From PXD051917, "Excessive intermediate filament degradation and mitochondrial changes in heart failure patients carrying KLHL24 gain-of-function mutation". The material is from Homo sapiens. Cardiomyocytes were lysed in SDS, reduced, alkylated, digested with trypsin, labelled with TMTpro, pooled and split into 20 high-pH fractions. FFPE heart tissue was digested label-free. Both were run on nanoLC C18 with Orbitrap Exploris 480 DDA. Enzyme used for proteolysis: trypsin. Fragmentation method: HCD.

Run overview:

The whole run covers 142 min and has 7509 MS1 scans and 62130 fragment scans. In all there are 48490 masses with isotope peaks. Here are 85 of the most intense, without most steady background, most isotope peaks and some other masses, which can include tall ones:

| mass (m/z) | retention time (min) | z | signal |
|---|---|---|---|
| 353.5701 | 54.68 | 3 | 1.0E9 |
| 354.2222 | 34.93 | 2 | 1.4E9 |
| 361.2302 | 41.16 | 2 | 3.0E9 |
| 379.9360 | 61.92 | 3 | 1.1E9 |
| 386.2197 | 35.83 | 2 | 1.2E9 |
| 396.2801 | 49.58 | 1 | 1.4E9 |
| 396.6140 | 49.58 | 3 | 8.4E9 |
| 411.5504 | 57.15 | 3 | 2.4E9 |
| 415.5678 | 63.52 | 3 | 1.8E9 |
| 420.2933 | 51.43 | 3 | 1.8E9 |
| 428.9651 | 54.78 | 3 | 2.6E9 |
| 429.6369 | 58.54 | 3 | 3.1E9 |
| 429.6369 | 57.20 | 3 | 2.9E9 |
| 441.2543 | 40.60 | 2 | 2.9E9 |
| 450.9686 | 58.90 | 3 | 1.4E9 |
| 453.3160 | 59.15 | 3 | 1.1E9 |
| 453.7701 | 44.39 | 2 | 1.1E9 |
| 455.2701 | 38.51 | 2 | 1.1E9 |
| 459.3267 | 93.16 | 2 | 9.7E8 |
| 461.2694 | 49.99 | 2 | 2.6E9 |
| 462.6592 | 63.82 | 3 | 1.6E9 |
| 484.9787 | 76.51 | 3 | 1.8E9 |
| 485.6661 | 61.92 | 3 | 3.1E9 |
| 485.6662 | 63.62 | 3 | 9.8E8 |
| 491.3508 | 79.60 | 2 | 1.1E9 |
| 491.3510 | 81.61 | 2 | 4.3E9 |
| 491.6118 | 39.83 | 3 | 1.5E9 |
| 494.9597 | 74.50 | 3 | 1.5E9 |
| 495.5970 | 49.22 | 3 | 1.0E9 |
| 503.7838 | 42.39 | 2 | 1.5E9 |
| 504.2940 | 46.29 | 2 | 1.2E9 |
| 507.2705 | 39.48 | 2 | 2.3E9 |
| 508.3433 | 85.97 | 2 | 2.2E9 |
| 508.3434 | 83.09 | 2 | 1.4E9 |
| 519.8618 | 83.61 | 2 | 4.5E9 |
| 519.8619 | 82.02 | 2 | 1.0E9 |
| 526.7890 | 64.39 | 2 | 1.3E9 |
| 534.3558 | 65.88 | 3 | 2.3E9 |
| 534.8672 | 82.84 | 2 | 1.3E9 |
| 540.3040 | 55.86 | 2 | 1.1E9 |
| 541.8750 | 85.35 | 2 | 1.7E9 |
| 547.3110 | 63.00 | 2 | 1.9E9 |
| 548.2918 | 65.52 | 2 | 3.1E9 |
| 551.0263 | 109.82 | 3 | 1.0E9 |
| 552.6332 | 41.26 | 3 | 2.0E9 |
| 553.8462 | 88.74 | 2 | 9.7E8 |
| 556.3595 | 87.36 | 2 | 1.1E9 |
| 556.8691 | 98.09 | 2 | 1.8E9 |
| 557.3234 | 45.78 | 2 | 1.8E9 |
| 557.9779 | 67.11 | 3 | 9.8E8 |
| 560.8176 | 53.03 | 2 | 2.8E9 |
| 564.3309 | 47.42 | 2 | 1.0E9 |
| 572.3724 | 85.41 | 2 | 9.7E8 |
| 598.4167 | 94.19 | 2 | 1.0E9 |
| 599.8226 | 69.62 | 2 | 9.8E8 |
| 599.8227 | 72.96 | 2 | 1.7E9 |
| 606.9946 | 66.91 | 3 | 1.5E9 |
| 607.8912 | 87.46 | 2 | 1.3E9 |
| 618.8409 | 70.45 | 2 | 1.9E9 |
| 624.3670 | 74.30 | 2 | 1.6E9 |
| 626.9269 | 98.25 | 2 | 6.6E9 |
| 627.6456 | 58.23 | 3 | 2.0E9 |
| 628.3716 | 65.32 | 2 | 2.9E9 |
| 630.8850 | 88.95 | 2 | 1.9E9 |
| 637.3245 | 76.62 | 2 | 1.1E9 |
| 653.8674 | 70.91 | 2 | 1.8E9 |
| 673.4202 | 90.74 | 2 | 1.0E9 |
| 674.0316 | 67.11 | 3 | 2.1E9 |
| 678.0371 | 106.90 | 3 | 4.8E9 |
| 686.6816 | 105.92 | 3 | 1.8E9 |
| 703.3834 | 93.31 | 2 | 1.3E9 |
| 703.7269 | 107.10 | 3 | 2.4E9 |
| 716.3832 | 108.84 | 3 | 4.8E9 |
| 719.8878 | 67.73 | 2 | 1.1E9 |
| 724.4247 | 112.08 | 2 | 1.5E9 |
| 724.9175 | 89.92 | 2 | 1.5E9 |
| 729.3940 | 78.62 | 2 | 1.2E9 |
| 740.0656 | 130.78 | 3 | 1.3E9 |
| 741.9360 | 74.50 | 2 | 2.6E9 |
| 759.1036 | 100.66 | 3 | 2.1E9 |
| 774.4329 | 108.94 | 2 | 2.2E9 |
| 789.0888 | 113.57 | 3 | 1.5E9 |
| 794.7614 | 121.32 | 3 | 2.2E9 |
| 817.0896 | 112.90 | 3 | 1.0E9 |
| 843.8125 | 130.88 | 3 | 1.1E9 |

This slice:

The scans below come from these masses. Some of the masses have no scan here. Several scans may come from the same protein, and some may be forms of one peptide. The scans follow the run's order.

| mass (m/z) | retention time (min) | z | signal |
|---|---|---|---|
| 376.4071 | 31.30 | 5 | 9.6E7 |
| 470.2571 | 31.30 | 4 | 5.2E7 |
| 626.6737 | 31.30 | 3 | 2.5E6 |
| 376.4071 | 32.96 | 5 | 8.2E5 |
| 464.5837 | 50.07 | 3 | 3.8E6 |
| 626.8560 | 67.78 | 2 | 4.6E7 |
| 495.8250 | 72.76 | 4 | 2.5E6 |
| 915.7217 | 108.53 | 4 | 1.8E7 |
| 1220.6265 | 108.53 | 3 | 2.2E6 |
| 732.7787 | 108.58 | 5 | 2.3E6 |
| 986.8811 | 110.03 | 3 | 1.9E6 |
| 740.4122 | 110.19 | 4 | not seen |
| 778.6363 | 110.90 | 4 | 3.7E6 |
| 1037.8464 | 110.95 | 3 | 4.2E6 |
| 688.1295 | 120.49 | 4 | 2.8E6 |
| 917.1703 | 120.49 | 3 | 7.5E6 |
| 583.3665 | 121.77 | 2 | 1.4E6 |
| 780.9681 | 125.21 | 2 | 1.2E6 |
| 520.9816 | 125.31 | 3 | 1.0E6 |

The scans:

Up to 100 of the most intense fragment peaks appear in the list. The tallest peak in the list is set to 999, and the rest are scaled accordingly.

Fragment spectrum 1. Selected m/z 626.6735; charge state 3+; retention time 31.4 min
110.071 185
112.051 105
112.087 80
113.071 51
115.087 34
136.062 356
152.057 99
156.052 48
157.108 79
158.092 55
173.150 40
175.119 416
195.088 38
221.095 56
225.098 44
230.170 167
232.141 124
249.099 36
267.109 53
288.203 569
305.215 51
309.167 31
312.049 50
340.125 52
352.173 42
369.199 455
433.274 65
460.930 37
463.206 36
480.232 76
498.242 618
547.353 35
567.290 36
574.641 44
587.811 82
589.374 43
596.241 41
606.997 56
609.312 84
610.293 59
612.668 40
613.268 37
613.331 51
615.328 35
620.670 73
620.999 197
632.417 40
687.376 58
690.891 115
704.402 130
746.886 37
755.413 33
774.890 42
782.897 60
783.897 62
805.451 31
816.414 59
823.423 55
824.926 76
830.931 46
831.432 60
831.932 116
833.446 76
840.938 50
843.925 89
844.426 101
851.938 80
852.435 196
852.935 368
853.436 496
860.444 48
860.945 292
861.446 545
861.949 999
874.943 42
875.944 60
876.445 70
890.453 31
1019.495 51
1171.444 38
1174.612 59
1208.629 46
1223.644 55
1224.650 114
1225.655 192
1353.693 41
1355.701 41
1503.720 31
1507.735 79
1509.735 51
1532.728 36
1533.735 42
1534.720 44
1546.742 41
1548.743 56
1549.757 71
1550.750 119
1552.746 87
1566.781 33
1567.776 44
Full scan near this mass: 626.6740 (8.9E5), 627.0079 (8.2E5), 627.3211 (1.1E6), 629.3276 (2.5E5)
Top candidate: [TMTpro]-QRDEK[TMTpro]DEHGR
Confidence: secure
Peaks accounted for: 110.07 is Imm-H | 112.09 is Imm-R-17 | 157.11 is y1-18 | 158.09 is y1-17 | 175.12 is y1 | 232.14 is y2 | 305.22 is cleaved tag | 352.17 is y3-17 | 369.20 is y3 | 433.27 is b1 | 480.23 is y4-18 | 498.24 is y4 | 587.81 is y7^2 | 589.37 is b2 | 596.24 is y5-17 | 613.27 is y5 | 620.67 is prec-18^3 | 621.00 is prec-17^3 | 687.38 is b3-17 | 690.89 is b6^2 | 704.40 is b3 | 755.41 is b7^2 | 805.45 is a4 | 816.41 is b4-17 | 833.45 is b4 | 1174.61 is y7

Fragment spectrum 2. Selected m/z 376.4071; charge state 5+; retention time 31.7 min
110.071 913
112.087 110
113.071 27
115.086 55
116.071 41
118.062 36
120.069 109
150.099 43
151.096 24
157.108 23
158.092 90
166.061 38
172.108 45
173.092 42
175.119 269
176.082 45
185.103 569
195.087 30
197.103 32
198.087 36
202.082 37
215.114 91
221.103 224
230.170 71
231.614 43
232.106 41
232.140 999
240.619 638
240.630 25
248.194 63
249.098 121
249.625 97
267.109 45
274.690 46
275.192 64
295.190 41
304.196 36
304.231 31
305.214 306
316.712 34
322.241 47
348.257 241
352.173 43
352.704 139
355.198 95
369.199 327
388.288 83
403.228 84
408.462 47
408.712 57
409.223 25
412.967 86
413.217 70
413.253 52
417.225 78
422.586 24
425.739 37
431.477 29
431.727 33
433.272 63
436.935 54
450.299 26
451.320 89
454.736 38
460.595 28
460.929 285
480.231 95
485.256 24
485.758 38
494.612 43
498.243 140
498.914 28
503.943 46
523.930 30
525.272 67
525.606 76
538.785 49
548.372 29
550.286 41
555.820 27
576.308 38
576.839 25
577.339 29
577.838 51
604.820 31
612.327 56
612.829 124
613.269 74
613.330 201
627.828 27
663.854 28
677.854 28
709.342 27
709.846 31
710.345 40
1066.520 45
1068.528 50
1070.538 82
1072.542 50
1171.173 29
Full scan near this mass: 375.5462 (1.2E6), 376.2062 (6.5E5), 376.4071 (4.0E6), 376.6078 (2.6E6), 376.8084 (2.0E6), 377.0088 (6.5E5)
The same neutral mass as scan 1, in a different charge state and at about the same time. Recurring here: scan 1's b1, y1, y2, y3, y4 and y5.
Top candidate: [TMTpro]-QRDEK[TMTpro]DEHGR
Confidence: secure
Peaks accounted for: 110.07 is Imm-H | 112.09 is Imm-R-17 | 157.11 is y1-18 | 158.09 is y1-17 | 175.12 is y1 | 185.10 is y3^2 | 195.09 is internal HG | 215.11 is y2-17 | 232.14 is y2 | 240.62 is y4-18^2 | 249.10 is internal EH-18 | 249.63 is y4^2 | 267.11 is internal EH | 295.19 is b2^2 | 305.21 is cleaved tag | 352.17 is y3-17 | 352.70 is b3^2 | 369.20 is y3 | 408.71 is b4-17^2 | 417.23 is b4^2 | 422.59 is b5^3 | 433.27 is b1 | 460.93 is b6^3 | 480.23 is y4-18 | 498.24 is y4 | 503.94 is b7^3 | 613.27 is y5

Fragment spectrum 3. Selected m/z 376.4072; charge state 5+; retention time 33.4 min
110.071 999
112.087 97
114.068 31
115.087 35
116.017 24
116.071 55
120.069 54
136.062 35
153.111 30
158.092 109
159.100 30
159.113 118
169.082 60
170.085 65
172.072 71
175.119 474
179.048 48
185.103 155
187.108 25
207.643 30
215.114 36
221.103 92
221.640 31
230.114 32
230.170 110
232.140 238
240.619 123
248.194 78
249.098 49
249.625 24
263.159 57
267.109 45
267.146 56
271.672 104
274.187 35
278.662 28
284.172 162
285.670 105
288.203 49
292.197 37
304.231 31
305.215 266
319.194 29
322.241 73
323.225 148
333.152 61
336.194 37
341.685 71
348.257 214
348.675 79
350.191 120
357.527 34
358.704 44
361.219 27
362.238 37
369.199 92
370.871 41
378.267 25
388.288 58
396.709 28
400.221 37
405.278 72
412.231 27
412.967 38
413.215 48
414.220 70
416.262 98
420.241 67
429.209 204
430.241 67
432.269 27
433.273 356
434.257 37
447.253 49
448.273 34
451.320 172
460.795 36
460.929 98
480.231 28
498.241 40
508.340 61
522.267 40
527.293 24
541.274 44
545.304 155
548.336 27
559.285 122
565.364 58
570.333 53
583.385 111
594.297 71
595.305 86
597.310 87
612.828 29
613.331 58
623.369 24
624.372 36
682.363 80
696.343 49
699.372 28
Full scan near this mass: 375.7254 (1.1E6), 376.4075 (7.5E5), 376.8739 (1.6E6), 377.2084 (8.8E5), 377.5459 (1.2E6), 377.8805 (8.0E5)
Same precursor as scan 2, but 2 min later. Recurring here: that scan's b1, b6^3, y1, y2, y3, y3^2, y4 and y4^2.
Top candidate: [TMTpro]-QRDEK[TMTpro]DEHGR
Confidence: probable
Peaks accounted for: 110.07 is Imm-H | 112.09 is Imm-R-17 | 158.09 is y1-17 | 175.12 is y1 | 185.10 is y3^2 | 215.11 is y2-17 | 232.14 is y2 | 240.62 is y4-18^2 | 249.63 is y4^2 | 305.22 is cleaved tag | 369.20 is y3 | 405.28 is a1 | 433.27 is b1 | 460.93 is b6^3 | 480.23 is y4-18 | 498.24 is y4 | 624.37 is b5-18^2

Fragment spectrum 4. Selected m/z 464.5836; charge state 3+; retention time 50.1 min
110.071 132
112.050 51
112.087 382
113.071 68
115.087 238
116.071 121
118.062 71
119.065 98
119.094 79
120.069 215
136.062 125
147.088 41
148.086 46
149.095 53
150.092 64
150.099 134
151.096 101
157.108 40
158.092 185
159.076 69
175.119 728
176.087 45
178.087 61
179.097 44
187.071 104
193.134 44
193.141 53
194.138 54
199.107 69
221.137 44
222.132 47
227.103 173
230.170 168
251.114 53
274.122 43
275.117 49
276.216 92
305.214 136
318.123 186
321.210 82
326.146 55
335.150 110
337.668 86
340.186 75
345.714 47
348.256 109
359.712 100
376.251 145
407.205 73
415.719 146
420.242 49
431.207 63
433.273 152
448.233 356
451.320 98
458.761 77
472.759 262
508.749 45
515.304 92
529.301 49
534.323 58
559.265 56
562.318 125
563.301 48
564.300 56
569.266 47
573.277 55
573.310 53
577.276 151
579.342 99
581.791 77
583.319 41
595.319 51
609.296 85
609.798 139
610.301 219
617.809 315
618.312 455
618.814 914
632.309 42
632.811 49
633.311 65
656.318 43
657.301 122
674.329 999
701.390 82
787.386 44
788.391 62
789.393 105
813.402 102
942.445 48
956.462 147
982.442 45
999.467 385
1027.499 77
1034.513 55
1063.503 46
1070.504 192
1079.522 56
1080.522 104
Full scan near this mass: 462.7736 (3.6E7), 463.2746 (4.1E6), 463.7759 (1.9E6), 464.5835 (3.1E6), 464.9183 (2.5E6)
Top candidate: [TMTpro]-AGERPELC[Carbamidomethyl]R
Confidence: secure
Peaks accounted for: 112.09 is Imm-R-17 | 157.11 is y1-18 | 158.09 is y1-17 | 175.12 is y1 | 305.21 is cleaved tag | 318.12 is y2-17 | 335.15 is y2 | 337.67 is y5^2 | 340.19 is internal PEL | 348.26 is a1 | 359.71 is b4^2 | 376.25 is b1 | 407.21 is y6-17^2 | 415.72 is y6^2 | 431.21 is y3-17 | 433.27 is b2 | 448.23 is y3 | 472.76 is b6^2 | 508.75 is y8^2 | 529.30 is b7^2 | 534.32 is a3 | 559.27 is y4-18 | 562.32 is b3 | 577.28 is y4 | 656.32 is y5-18 | 657.30 is y5-17 | 674.33 is y5 | 701.39 is b4-17 | 813.40 is y6-17 | 942.45 is y7-17 | 999.47 is y8-17

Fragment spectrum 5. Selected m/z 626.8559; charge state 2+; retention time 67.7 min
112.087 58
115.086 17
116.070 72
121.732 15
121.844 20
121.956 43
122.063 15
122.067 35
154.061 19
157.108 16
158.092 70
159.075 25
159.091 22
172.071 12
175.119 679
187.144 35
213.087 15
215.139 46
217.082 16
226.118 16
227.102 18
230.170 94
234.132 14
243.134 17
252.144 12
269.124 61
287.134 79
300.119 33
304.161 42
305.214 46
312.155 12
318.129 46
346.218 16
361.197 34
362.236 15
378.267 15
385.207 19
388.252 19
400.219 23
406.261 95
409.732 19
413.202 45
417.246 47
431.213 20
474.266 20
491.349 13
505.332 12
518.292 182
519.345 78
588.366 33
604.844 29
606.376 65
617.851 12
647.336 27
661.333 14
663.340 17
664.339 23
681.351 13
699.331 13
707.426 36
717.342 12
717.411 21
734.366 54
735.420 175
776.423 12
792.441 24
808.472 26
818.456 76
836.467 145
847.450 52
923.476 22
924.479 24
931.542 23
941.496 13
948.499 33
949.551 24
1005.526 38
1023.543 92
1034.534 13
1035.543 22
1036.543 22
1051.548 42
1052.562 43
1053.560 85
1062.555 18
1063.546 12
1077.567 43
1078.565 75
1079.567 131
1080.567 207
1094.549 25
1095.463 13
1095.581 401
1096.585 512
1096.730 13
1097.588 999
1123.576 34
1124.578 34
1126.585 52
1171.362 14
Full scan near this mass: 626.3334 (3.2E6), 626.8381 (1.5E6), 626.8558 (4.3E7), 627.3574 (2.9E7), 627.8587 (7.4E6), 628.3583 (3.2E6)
Top candidate: [TMTpro]-TISETIER
Confidence: secure
Peaks accounted for: 112.09 is Imm-R-17 | 157.11 is y1-18 | 158.09 is y1-17 | 175.12 is y1 | 287.13 is y2-17 | 300.12 is internal SET-18 | 304.16 is y2 | 305.21 is cleaved tag | 318.13 is internal SET | 378.27 is a1 | 400.22 is y3-17 | 406.26 is b1 | 417.25 is y3 | 431.21 is internal ISET | 491.35 is a2 | 518.29 is y4 | 519.35 is b2 | 588.37 is b3-18 | 606.38 is b3 | 617.85 is prec-18^2 | 647.34 is y5 | 707.43 is a4 | 717.34 is y6-17 | 717.41 is b4-18 | 734.37 is y6 | 735.42 is b4 | 808.47 is a5 | 818.46 is b5-18 | 836.47 is b5 | 847.45 is y7 | 931.54 is b6-18 | 949.55 is b6

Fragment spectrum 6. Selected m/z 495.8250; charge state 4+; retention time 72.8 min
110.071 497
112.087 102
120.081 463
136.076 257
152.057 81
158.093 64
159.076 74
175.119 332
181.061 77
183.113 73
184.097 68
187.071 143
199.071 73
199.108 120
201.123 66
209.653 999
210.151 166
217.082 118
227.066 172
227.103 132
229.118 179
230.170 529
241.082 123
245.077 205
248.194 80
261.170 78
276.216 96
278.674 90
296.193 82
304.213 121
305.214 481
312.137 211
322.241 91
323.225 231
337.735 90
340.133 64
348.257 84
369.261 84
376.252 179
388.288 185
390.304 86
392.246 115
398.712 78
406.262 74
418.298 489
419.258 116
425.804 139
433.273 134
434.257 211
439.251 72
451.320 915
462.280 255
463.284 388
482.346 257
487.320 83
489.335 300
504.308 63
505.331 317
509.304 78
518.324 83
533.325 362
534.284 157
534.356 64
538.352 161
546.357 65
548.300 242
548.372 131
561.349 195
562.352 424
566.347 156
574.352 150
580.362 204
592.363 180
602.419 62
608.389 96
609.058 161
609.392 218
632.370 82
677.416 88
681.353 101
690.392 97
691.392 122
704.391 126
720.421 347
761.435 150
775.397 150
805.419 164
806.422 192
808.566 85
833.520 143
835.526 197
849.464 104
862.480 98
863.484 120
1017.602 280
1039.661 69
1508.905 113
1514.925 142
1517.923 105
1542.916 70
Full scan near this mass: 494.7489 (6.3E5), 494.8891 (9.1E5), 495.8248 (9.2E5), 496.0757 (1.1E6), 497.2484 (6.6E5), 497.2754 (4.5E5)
Top candidate: [TMTpro]-K[TMTpro]LLPPSEK[TMTpro]R
Confidence: probable
Peaks accounted for: 112.09 is Imm-R-17 | 158.09 is y1-17 | 175.12 is y1 | 304.21 is y2^2 | 305.21 is cleaved tag | 369.26 is b1^2 | 425.80 is b2^2 | 482.35 is b3^2 | 509.30 is y6^2 | 1017.60 is y6

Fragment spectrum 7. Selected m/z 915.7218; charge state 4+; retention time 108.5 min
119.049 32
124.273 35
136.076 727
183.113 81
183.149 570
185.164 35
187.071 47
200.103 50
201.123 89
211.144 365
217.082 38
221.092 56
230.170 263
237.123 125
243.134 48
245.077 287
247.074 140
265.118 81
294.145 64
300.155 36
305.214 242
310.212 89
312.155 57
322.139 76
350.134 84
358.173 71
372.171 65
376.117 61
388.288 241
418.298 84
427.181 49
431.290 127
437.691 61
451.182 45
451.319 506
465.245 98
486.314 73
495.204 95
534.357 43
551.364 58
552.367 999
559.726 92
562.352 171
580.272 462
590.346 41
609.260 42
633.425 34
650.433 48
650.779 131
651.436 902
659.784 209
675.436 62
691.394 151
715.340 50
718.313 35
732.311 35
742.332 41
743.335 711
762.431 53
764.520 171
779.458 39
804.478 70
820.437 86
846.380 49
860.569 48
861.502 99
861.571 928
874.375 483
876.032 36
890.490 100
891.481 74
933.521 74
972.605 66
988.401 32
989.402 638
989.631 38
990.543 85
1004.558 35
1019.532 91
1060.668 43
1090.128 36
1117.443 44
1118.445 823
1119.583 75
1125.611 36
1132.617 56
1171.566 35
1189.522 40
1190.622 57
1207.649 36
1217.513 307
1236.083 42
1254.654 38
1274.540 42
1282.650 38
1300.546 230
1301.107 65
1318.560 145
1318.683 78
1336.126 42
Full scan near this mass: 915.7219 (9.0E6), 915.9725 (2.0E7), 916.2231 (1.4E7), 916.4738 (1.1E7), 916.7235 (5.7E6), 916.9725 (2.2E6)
Top candidate: [TMTpro]-C[Carbamidomethyl]DYMDEVTYGELEK[TMTpro]EEAQPIVTK[TMTpro]
Confidence: secure
Peaks accounted for: 136.08 is Imm-Y | 183.11 is internal VT-18 | 183.15 is internal PI-28 | 187.07 is internal GE | 200.10 is internal AQ | 201.12 is internal VT | 211.14 is internal PI | 217.08 is internal DE-28 | 221.09 is internal YG | 237.12 is internal TY-28 | 243.13 is internal EL | 245.08 is internal DE | 247.07 is internal MD | 265.12 is internal TY | 300.16 is internal GEL | 305.21 is cleaved tag | 310.21 is internal PIV | 322.14 is internal TYG | 350.13 is internal YGE | 376.12 is internal MDE | 431.29 is y5^2 | 451.18 is internal TYGE | 451.32 is y1 | 465.25 is b1 | 486.31 is y6-18^2 | 534.36 is y2-18 | 552.37 is y2 | 562.35 is internal EK[TMTpro] | 580.27 is b2 | 633.43 is y3-18 | 651.44 is y3 | 675.44 is internal LEK[TMTpro] | 691.39 is internal EK[TMTpro]E | 715.34 is a3 | 743.34 is b3 | 762.43 is internal K[TMTpro]EEA | 764.52 is y4 | 804.48 is internal ELEK[TMTpro] | 820.44 is internal EK[TMTpro]EE | 846.38 is a4 | 861.57 is y5 | 874.38 is b4 | 876.03 is y10^2 | 972.61 is y6-17 | 989.40 is b5 | 989.63 is y6 | 1060.67 is y7 | 1090.13 is y14^2 | 1118.45 is b6 | 1171.57 is b14^2 | 1189.52 is a7 | 1217.51 is b7 | 1236.08 is b15^2 | 1300.55 is b8-18 | 1318.56 is b8 | 1336.13 is b17^2

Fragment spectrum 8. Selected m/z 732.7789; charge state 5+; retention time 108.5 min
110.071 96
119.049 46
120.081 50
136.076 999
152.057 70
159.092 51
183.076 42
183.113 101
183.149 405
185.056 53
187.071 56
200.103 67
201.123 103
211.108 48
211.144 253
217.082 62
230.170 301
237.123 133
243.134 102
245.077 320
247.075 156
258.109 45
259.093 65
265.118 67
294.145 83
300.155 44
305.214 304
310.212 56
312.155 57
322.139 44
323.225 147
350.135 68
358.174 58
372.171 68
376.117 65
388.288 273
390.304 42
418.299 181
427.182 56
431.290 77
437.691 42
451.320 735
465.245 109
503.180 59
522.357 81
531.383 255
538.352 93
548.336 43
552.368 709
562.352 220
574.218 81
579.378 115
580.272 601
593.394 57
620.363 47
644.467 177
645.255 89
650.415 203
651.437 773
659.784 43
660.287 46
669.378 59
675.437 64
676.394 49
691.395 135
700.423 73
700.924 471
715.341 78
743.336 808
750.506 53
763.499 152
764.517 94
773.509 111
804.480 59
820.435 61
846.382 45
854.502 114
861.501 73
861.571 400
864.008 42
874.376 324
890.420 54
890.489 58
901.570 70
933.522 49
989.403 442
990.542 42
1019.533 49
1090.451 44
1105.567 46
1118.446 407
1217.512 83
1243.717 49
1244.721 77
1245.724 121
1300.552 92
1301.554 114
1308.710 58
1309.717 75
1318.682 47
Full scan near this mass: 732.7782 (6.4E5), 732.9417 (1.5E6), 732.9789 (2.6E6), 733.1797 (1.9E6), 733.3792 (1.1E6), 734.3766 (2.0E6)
The same neutral mass as scan 7, at another charge and at about the same time. Shared peaks include scan 7's b6, b7, y1, y2, y3, y4, y5 and y5^2.
Top candidate: [TMTpro]-C[Carbamidomethyl]DYMDEVTYGELEK[TMTpro]EEAQPIVTK[TMTpro]
Confidence: secure
Peaks accounted for: 136.08 is Imm-Y | 183.11 is internal VT-18 | 183.15 is internal PI-28 | 187.07 is internal GE | 200.10 is internal AQ | 201.12 is internal VT | 211.14 is internal PI | 217.08 is internal DE-28 | 237.12 is internal TY-28 | 243.13 is internal EL | 245.08 is internal DE | 247.08 is internal MD | 259.09 is internal EE | 265.12 is internal TY | 300.16 is internal GEL | 305.21 is cleaved tag | 310.21 is internal PIV | 322.14 is internal TYG | 350.14 is internal YGE | 376.12 is internal MDE | 431.29 is y5^2 | 451.32 is y1 | 465.25 is b1 | 552.37 is y2 | 562.35 is internal EK[TMTpro] | 580.27 is b2 | 651.44 is y3 | 675.44 is internal LEK[TMTpro] | 691.40 is internal EK[TMTpro]E | 715.34 is a3 | 743.34 is b3 | 764.52 is y4 | 804.48 is internal ELEK[TMTpro] | 820.44 is internal EK[TMTpro]EE | 846.38 is a4 | 861.57 is y5 | 874.38 is b4 | 989.40 is b5 | 1090.45 is a6 | 1118.45 is b6 | 1217.51 is b7 | 1300.55 is b8-18 | 1301.55 is b8-18 isotope

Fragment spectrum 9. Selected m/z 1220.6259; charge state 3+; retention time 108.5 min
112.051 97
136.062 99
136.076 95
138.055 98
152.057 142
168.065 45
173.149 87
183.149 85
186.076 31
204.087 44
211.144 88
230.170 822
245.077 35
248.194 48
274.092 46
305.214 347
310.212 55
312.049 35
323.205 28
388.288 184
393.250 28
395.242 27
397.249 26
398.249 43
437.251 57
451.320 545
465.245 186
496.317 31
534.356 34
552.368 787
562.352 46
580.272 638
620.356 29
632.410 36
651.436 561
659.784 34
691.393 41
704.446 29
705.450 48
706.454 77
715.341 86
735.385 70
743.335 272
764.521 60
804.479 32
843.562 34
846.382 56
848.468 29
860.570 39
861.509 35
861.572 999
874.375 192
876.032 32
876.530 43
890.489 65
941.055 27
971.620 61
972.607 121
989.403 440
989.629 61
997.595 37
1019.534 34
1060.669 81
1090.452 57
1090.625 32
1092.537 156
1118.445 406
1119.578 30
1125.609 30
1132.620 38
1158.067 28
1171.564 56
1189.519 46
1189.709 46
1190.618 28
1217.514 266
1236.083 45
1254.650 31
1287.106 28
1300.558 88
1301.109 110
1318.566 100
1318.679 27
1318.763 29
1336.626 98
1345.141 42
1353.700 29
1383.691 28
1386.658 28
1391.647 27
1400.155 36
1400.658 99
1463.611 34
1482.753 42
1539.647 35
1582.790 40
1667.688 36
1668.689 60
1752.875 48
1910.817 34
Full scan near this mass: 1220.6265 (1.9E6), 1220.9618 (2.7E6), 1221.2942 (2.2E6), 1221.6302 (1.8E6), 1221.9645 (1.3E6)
The same neutral mass as scan 7, in a different charge state and at about the same time. The peaks in common include that scan's y1, y2, y3, y4, y5, y6, y7 and y10^2.
Top candidate: [TMTpro]-C[Carbamidomethyl]DYMDEVTYGELEK[TMTpro]EEAQPIVTK[TMTpro]
Confidence: secure
Peaks accounted for: 136.08 is Imm-Y | 183.15 is internal PI-28 | 211.14 is internal PI | 245.08 is internal DE | 305.21 is cleaved tag | 310.21 is internal PIV | 437.25 is a1 | 451.32 is y1 | 465.25 is b1 | 534.36 is y2-18 | 552.37 is y2 | 562.35 is internal EK[TMTpro] | 580.27 is b2 | 651.44 is y3 | 691.39 is internal EK[TMTpro]E | 715.34 is a3 | 743.34 is b3 | 764.52 is y4 | 804.48 is internal ELEK[TMTpro] | 843.56 is y5-18 | 846.38 is a4 | 861.57 is y5 | 874.38 is b4 | 876.03 is y10^2 | 876.53 is y10^2 isotope | 971.62 is y6-18 | 972.61 is y6-17 | 989.40 is b5 | 989.63 is y6 | 1060.67 is y7 | 1090.45 is a6 | 1118.45 is b6 | 1171.56 is b14^2 | 1189.52 is a7 | 1189.71 is y8 | 1217.51 is b7 | 1236.08 is b15^2 | 1300.56 is b8-18 | 1318.57 is b8 | 1318.76 is y9 | 1391.65 is b18-17^2 | 1400.16 is b18^2 | 1400.66 is b18^2 isotope | 1463.61 is b9-18 | 1667.69 is b11 | 1668.69 is b11 isotope

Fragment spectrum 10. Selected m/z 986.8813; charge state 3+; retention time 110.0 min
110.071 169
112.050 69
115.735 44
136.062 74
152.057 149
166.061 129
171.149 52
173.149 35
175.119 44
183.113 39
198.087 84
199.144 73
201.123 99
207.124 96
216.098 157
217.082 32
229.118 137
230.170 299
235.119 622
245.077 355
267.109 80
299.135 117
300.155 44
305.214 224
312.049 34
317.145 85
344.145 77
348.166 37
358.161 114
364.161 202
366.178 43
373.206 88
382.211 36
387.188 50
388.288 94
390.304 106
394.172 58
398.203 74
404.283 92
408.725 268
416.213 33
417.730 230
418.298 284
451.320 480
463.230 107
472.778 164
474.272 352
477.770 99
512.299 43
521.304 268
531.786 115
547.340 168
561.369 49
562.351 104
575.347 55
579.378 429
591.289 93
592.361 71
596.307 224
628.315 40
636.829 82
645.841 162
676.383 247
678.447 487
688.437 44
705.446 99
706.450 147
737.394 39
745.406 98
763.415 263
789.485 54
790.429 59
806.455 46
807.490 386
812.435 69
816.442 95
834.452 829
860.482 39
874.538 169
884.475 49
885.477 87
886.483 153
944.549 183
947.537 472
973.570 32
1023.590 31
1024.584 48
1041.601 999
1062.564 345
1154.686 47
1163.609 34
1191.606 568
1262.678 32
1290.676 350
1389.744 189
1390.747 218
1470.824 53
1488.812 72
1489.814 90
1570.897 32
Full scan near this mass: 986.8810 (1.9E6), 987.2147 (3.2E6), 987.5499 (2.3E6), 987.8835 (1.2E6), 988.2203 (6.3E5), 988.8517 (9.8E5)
Top candidate: [TMTpro]-IEESAIDEVVVTNTIPHEVQK[TMTpro]
Confidence: secure
Peaks accounted for: 110.07 is Imm-H | 171.15 is internal VV-28 | 183.11 is internal VT-18 | 198.09 is internal TN-18 | 199.14 is internal VV | 201.12 is internal VT | 207.12 is internal PH-28 | 216.10 is internal TN | 217.08 is internal ES | 229.12 is internal ID | 235.12 is internal PH | 245.08 is internal DE | 267.11 is internal HE | 299.14 is internal TNT-18 | 300.16 is internal AID | 305.21 is cleaved tag | 317.15 is internal TNT | 344.15 is internal DEV | 348.17 is internal HEV-18 | 358.16 is internal IDE | 364.16 is internal PHE | 366.18 is internal HEV | 387.19 is internal SAID | 390.30 is a1 | 416.21 is internal VTNT | 418.30 is b1 | 451.32 is y1 | 463.23 is internal PHEV | 472.78 is y5^2 | 512.30 is y6-18^2 | 521.30 is y6^2 | 547.34 is b2 | 561.37 is y2-18 | 562.35 is y2-17 | 579.38 is y2 | 591.29 is internal PHEVQ | 676.38 is b3 | 678.45 is y3 | 745.41 is b4-18 | 763.42 is b4 | 789.49 is y4-18 | 806.46 is a5 | 807.49 is y4 | 816.44 is b5-18 | 834.45 is b5 | 944.55 is y5 | 947.54 is b6 | 1023.59 is y6-18 | 1041.60 is y6 | 1062.56 is b7 | 1154.69 is y7 | 1163.61 is a8 | 1191.61 is b8 | 1262.68 is a9 | 1290.68 is b9 | 1389.74 is b10 | 1390.75 is b10 isotope | 1470.82 is y10 | 1488.81 is b11 | 1489.81 is b11 isotope

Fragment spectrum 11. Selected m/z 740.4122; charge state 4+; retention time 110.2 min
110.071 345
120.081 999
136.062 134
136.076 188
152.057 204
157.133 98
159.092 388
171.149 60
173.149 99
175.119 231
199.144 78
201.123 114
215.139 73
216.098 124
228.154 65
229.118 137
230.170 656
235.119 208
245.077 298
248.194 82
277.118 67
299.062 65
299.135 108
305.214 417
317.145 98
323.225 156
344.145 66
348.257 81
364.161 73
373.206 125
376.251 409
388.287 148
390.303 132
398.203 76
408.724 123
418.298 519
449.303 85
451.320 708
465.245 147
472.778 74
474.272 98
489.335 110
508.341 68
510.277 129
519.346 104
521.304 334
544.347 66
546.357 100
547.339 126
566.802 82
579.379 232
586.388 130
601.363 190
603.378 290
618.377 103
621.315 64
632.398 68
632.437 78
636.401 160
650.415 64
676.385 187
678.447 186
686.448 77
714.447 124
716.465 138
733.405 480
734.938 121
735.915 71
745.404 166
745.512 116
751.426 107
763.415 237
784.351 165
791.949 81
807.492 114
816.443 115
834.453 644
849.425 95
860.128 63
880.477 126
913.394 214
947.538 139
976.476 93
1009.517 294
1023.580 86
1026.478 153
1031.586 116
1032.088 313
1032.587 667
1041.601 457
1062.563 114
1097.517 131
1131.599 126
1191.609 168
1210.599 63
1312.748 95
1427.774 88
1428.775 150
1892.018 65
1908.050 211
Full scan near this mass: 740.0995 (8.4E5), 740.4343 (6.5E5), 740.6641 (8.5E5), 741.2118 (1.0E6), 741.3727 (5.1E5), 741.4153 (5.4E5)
The same neutral mass as scan 10, at another charge and at about the same time. Shared peaks include scan 10's b8, y1, y2, y3, y4, y5^2, y6 and y6^2.
Top candidate: [TMTpro]-IEESAIDEVVVTNTIPHEVQK[TMTpro]
Confidence: secure
Peaks accounted for: 110.07 is Imm-H | 299.14 is internal TNT-18 | 305.21 is cleaved tag | 317.15 is internal TNT | 344.15 is internal DEV | 364.16 is internal PHE | 390.30 is a1 | 418.30 is b1 | 451.32 is y1 | 472.78 is y5^2 | 519.35 is a2 | 521.30 is y6^2 | 547.34 is b2 | 579.38 is y2 | 676.39 is b3 | 678.45 is y3 | 735.92 is y10^2 | 745.40 is b4-18 | 763.42 is b4 | 807.49 is y4 | 816.44 is b5-18 | 834.45 is b5 | 947.54 is b6 | 1041.60 is y6 | 1062.56 is b7 | 1191.61 is b8
Likely co-fragmented peptide: [TMTpro]-ITLLWRPPADDGGAK[TMTpro] [z=3] - 636.40 is y4 | 745.51 is b4 | 751.43 is y5 | 1131.60 is y9

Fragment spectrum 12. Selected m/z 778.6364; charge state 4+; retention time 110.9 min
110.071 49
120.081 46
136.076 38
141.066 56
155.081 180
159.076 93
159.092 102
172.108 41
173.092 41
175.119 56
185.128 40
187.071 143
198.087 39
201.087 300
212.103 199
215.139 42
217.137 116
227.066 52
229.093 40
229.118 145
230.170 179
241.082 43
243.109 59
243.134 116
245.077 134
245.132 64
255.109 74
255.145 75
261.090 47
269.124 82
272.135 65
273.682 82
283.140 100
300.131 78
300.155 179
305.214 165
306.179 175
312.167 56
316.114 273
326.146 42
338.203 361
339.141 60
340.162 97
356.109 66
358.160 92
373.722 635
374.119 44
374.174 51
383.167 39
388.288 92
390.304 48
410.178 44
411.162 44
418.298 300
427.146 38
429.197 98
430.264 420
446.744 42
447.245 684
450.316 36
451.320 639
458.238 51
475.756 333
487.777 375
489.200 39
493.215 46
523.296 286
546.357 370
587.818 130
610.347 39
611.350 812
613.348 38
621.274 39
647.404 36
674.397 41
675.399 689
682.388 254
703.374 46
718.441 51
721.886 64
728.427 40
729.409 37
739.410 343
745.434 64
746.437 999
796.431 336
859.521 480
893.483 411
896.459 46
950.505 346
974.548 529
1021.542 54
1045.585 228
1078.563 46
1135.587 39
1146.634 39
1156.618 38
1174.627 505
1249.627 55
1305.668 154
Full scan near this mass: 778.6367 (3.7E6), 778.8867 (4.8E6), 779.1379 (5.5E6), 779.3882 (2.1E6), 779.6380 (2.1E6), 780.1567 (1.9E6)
Top candidate: [TMTpro]-LQEALDAEMLEDEAGGGGAGPGGAC[Carbamidomethyl]K[TMTpro]
Confidence: secure
Peaks accounted for: 155.08 is internal GP | 159.08 is internal DA-28 | 173.09 is internal EA-28 | 185.13 is internal AL | 187.07 is internal DA | 201.09 is internal EA | 212.10 is internal GPG | 215.14 is internal LE-28 | 217.14 is internal ML-28 | 227.07 is internal ED-18 | 229.09 is internal GGGG | 229.12 is internal LD | 243.11 is internal AGGG | 243.13 is internal LE | 245.08 is internal ED | 245.13 is internal ML | 261.09 is internal EM | 269.12 is internal GPGG | 283.14 is internal GAGP | 300.16 is internal ALD | 305.21 is cleaved tag | 306.18 is y2^2 | 316.11 is internal DAE | 356.11 is internal EDE-18 | 358.16 is internal LED | 374.12 is internal EDE | 374.17 is internal EML | 390.30 is a1 | 418.30 is b1 | 429.20 is internal EALD | 447.25 is y6^2 | 451.32 is y1 | 475.76 is y7^2 | 489.20 is internal MLED | 546.36 is b2 | 611.35 is y2 | 647.40 is a3 | 675.40 is b3 | 682.39 is y3 | 718.44 is a4 | 728.43 is b4-18 | 729.41 is b4-17 | 739.41 is y4 | 746.44 is b4 | 796.43 is y5 | 859.52 is b5 | 893.48 is y6 | 950.51 is y7 | 974.55 is b6 | 1021.54 is y8 | 1045.59 is b7 | 1078.56 is y9 | 1135.59 is y10 | 1146.63 is a8 | 1156.62 is b8-18 | 1174.63 is b8 | 1249.63 is y12 | 1305.67 is b9

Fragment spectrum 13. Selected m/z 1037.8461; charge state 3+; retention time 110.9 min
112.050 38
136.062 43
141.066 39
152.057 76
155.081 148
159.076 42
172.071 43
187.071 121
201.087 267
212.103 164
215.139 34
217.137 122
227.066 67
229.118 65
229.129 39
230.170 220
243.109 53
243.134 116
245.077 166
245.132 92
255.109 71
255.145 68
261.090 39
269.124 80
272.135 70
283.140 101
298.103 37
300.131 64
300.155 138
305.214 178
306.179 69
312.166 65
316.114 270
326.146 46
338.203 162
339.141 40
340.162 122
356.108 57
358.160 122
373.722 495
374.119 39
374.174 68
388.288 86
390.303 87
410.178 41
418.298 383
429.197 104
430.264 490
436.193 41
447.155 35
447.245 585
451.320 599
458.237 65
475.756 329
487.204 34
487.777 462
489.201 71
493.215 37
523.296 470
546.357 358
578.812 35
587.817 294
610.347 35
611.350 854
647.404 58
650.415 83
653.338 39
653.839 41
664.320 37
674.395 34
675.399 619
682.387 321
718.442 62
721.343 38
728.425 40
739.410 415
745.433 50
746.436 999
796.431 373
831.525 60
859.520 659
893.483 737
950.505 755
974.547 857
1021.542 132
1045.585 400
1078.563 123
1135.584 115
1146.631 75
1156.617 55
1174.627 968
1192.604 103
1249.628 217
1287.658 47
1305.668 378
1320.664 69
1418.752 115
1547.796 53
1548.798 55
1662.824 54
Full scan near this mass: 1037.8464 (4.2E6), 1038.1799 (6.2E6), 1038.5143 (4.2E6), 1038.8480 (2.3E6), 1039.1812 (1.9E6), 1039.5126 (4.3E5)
Same neutral mass as scan 12, at another charge and at about the same time. Shared peaks include that scan's y6, y6^2, y7, y7^2, y8, y9, y10 and y12.
Top candidate: [TMTpro]-LQEALDAEMLEDEAGGGGAGPGGAC[Carbamidomethyl]K[TMTpro]
Confidence: secure
Peaks accounted for: 155.08 is internal GP | 159.08 is internal DA-28 | 172.07 is internal GGG | 187.07 is internal DA | 201.09 is internal EA | 212.10 is internal GPG | 215.14 is internal LE-28 | 217.14 is internal ML-28 | 227.07 is internal ED-18 | 229.12 is internal LD | 243.11 is internal AGGG | 243.13 is internal LE | 245.08 is internal ED | 245.13 is internal ML | 261.09 is internal EM | 269.12 is internal GPGG | 283.14 is internal GAGP | 298.10 is internal DAE-18 | 300.16 is internal ALD | 305.21 is cleaved tag | 306.18 is y2^2 | 316.11 is internal DAE | 356.11 is internal EDE-18 | 358.16 is internal LED | 374.12 is internal EDE | 374.17 is internal EML | 390.30 is a1 | 418.30 is b1 | 429.20 is internal EALD | 447.16 is internal DAEM | 447.25 is y6^2 | 451.32 is y1 | 475.76 is y7^2 | 487.20 is internal LEDE | 489.20 is internal MLED | 546.36 is b2 | 611.35 is y2 | 647.40 is a3 | 675.40 is b3 | 682.39 is y3 | 718.44 is a4 | 728.43 is b4-18 | 739.41 is y4 | 746.44 is b4 | 796.43 is y5 | 831.53 is a5 | 859.52 is b5 | 893.48 is y6 | 950.51 is y7 | 974.55 is b6 | 1021.54 is y8 | 1045.59 is b7 | 1078.56 is y9 | 1135.58 is y10 | 1146.63 is a8 | 1156.62 is b8-18 | 1174.63 is b8 | 1192.60 is y11 | 1249.63 is y12 | 1287.66 is b9-18 | 1305.67 is b9 | 1320.66 is y13 | 1418.75 is b10 | 1547.80 is b11 | 1548.80 is b11 isotope | 1662.82 is b12

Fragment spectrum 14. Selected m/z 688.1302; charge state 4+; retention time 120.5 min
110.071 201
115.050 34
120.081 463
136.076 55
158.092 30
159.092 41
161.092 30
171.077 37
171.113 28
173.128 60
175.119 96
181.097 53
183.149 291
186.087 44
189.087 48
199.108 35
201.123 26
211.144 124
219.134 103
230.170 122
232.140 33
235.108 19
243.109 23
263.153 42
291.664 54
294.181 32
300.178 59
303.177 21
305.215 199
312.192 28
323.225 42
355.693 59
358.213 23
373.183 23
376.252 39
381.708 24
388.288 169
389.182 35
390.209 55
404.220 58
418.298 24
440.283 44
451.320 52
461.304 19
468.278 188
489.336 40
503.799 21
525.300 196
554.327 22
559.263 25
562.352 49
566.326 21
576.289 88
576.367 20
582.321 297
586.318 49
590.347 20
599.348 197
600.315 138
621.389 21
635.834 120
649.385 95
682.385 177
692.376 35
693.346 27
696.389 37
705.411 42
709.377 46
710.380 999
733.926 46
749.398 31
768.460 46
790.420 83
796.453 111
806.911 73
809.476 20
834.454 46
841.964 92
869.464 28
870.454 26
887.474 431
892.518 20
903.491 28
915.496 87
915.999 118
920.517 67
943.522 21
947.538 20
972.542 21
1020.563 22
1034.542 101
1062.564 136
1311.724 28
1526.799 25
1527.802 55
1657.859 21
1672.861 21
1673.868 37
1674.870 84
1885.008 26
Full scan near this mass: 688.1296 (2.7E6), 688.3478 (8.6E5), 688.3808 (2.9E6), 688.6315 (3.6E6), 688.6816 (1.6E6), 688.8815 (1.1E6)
Top candidate: [TMTpro]-YGGQPLFSEK[TMTpro]FPTLWSGAR
Confidence: secure
Peaks accounted for: 115.05 is internal GG | 120.08 is Imm-F | 136.08 is Imm-Y | 158.09 is y1-17 | 159.09 is Imm-W | 171.11 is internal PT-28 | 175.12 is y1 | 181.10 is internal PT-18 | 183.15 is internal PL-28 | 186.09 is internal GQ | 199.11 is internal PT | 211.14 is internal PL | 235.11 is internal FS | 243.11 is internal GGQ | 294.18 is internal PTL-18 | 303.18 is y3 | 305.22 is cleaved tag | 312.19 is internal PTL | 358.21 is internal PLF | 373.18 is y4-17 | 390.21 is y4 | 440.28 is a1 | 468.28 is b1 | 525.30 is b2 | 554.33 is a3 | 559.26 is y5-17 | 562.35 is internal EK[TMTpro] | 576.29 is y5 | 582.32 is b3 | 649.39 is internal SEK[TMTpro] | 682.39 is a4 | 692.38 is b4-18 | 693.35 is b4-17 | 710.38 is b4 | 733.93 is y10^2 | 790.42 is y7 | 796.45 is internal FSEK[TMTpro] | 841.96 is y12^2 | 869.46 is y8-18 | 870.45 is y8-17 | 887.47 is y8 | 892.52 is a6 | 903.49 is b6-17 | 915.50 is y13^2 | 916.00 is y13^2 isotope | 920.52 is b6 | 1020.56 is y15^2 | 1034.54 is y9
Likely co-fragmented peptide: [TMTpro]-AISEELDHALNDMTSI [z=3] - 219.13 is y2 | 489.34 is b2 | 576.37 is b3 | 705.41 is b4 | 834.45 is b5 | 947.54 is b6 | 1062.56 is b7

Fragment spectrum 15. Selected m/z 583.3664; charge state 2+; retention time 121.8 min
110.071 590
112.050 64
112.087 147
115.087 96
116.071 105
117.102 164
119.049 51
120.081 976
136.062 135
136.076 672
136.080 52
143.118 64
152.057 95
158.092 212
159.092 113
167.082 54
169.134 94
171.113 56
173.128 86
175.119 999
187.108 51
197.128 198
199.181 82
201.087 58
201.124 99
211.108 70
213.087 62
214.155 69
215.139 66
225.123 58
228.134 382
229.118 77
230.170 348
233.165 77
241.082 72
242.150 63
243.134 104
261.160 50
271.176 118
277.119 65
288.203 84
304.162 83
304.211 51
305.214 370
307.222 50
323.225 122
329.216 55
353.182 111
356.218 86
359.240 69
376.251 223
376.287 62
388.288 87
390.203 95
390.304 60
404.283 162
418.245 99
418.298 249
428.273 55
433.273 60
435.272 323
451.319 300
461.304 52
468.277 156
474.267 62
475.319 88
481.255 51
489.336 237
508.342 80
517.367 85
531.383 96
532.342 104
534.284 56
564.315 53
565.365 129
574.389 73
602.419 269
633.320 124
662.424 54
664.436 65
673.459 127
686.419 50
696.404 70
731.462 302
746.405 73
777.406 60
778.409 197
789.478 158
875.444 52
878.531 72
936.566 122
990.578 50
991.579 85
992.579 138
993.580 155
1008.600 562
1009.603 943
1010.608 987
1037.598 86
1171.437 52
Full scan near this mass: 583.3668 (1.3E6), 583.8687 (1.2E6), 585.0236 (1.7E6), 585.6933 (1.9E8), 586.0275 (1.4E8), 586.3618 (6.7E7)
Top candidate: [TMTpro]-ALIEFIR
Confidence: probable
Other possibilities: [TMTpro]-ALLEFLR (outside chance)
These differ only by I and L, which have the same mass.
Peaks accounted for, taking the likeliest candidate: 112.09 is Imm-R-17 | 120.08 is Imm-F | 158.09 is y1-17 | 175.12 is y1 | 271.18 is y2-17 | 288.20 is y2 | 305.21 is cleaved tag | 356.22 is internal LIE | 376.25 is b1 | 390.20 is internal IEF | 418.25 is y3-17 | 435.27 is y3 | 489.34 is b2 | 564.32 is y4 | 602.42 is b3 | 731.46 is b4 | 878.53 is b5

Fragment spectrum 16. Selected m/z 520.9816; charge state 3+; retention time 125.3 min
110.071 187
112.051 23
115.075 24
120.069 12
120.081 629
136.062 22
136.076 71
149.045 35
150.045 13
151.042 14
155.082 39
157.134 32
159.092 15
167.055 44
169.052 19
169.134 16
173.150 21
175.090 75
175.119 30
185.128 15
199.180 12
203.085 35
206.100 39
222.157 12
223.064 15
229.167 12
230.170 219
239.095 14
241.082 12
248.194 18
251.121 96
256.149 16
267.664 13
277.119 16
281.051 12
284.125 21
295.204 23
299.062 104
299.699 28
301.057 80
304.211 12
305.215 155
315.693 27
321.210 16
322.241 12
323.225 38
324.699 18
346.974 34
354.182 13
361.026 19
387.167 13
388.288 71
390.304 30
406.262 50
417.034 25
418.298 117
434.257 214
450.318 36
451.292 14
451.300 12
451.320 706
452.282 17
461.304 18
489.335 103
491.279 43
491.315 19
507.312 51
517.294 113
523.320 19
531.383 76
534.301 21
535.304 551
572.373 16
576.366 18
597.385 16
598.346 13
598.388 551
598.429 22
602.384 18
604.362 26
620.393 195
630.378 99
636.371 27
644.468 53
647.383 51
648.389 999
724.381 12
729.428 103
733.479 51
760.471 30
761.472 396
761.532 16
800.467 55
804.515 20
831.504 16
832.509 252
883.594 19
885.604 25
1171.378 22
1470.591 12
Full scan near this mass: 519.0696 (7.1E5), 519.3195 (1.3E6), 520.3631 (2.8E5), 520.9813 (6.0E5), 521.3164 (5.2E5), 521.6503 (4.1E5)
Top candidate: [TMTpro]-ETLLAMFK[TMTpro]
Confidence: secure
Peaks accounted for: 120.08 is Imm-F | 157.13 is internal LA-28 | 175.09 is internal AM-28 | 185.13 is internal LA | 203.09 is internal AM | 299.70 is y2^2 | 305.22 is cleaved tag | 406.26 is a1 | 434.26 is b1 | 451.32 is y1 | 507.31 is a2 | 517.29 is b2-18 | 535.30 is b2 | 598.39 is y2 | 620.39 is a3 | 630.38 is b3-18 | 648.39 is b3 | 729.43 is y3 | 733.48 is a4 | 761.47 is b4 | 800.47 is y4 | 804.52 is a5 | 832.51 is b5

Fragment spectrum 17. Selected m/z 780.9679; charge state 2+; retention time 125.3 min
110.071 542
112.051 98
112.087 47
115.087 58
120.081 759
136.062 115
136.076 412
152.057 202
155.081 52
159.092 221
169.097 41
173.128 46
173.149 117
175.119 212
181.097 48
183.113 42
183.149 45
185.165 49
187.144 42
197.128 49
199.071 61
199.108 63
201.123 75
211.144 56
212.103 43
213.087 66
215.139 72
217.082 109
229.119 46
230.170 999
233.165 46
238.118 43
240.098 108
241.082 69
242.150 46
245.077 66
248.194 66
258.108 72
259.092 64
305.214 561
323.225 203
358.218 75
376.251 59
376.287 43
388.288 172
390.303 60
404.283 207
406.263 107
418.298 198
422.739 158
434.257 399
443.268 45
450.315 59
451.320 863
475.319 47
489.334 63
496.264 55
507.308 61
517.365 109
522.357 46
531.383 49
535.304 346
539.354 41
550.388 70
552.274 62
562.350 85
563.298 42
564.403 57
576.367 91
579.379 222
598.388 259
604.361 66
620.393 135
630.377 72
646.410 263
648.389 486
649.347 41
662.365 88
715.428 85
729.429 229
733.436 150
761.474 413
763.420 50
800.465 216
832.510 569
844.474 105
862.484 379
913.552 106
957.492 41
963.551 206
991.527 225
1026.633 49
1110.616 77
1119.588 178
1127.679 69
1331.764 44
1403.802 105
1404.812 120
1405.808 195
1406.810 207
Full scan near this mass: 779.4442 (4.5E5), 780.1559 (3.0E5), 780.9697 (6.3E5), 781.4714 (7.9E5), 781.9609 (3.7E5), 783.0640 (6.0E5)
The same neutral mass as scan 16, at another charge and at about the same time. Shared peaks include that scan's b2, b3, b4, b5, y1, y2, y3 and y4.
Top candidate: [TMTpro]-ETLLAMFK[TMTpro]
Confidence: secure
Peaks accounted for: 120.08 is Imm-F | 305.21 is cleaved tag | 406.26 is a1 | 434.26 is b1 | 451.32 is y1 | 507.31 is a2 | 535.30 is b2 | 598.39 is y2 | 620.39 is a3 | 630.38 is b3-18 | 648.39 is b3 | 729.43 is y3 | 761.47 is b4 | 800.47 is y4 | 832.51 is b5 | 913.55 is y5 | 963.55 is b6 | 1026.63 is y6 | 1110.62 is b7 | 1127.68 is y7

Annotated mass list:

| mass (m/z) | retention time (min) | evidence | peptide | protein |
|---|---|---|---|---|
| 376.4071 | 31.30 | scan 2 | [TMTpro]-QRDEK[TMTpro]DEHGR | HNRNPUL2 |
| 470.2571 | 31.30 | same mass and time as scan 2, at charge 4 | [TMTpro]-QRDEK[TMTpro]DEHGR | HNRNPUL2 |
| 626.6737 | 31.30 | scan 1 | [TMTpro]-QRDEK[TMTpro]DEHGR | HNRNPUL2 |
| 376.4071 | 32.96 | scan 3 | [TMTpro]-QRDEK[TMTpro]DEHGR | HNRNPUL2 |
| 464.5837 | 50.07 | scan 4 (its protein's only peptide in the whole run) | [TMTpro]-AGERPELC[Carbamidomethyl]R | PLCG1 (rests on one peptide) |
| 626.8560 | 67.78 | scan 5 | [TMTpro]-TISETIER | TARS1 |
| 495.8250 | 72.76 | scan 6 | [TMTpro]-K[TMTpro]LLPPSEK[TMTpro]R | HNRNPUL2 |
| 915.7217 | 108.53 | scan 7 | [TMTpro]-C[Carbamidomethyl]DYMDEVTYGELEK[TMTpro]EEAQPIVTK[TMTpro] | HNRNPUL2 |
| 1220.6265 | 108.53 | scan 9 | [TMTpro]-C[Carbamidomethyl]DYMDEVTYGELEK[TMTpro]EEAQPIVTK[TMTpro] | HNRNPUL2 |
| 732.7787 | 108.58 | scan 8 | [TMTpro]-C[Carbamidomethyl]DYMDEVTYGELEK[TMTpro]EEAQPIVTK[TMTpro] | HNRNPUL2 |
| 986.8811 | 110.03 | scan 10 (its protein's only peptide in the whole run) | [TMTpro]-IEESAIDEVVVTNTIPHEVQK[TMTpro] | PRPSAP2 (rests on one peptide) |
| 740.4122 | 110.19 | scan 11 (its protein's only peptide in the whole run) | [TMTpro]-IEESAIDEVVVTNTIPHEVQK[TMTpro] | PRPSAP2 (rests on one peptide) |
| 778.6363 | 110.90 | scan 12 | [TMTpro]-LQEALDAEMLEDEAGGGGAGPGGAC[Carbamidomethyl]K[TMTpro] | HNRNPUL2 |
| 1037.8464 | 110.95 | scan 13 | [TMTpro]-LQEALDAEMLEDEAGGGGAGPGGAC[Carbamidomethyl]K[TMTpro] | HNRNPUL2 |
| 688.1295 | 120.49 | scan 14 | [TMTpro]-YGGQPLFSEK[TMTpro]FPTLWSGAR | HNRNPUL2 |
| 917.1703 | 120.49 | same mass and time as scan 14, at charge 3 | [TMTpro]-YGGQPLFSEK[TMTpro]FPTLWSGAR | HNRNPUL2 |
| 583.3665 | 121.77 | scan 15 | [TMTpro]-ALIEFIR | TARS1 (or a close relative) |
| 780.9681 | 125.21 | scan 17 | [TMTpro]-ETLLAMFK[TMTpro] | TARS1 |
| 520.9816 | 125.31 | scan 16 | [TMTpro]-ETLLAMFK[TMTpro] | TARS1 |

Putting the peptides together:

- Scans 1, 2, 3, 6, 7, 8, 9, 12, 13 and 14: 5 peptides of Heterogeneous nuclear ribonucleoprotein U-like protein 2 (HNRNPUL2, Q1KMD3). These scans cover residues 33-58, 203-212, 264-282, 602-624 and 631-639 of its 747 residues.
- Scans 5, 15, 16 and 17: 3 peptides of Threonine--tRNA ligase 1, cytoplasmic (TARS1, P26639). These scans cover residues 224-231, 355-361 and 700-707 of its 723 residues. 1 of the peptides could also come from a close relative.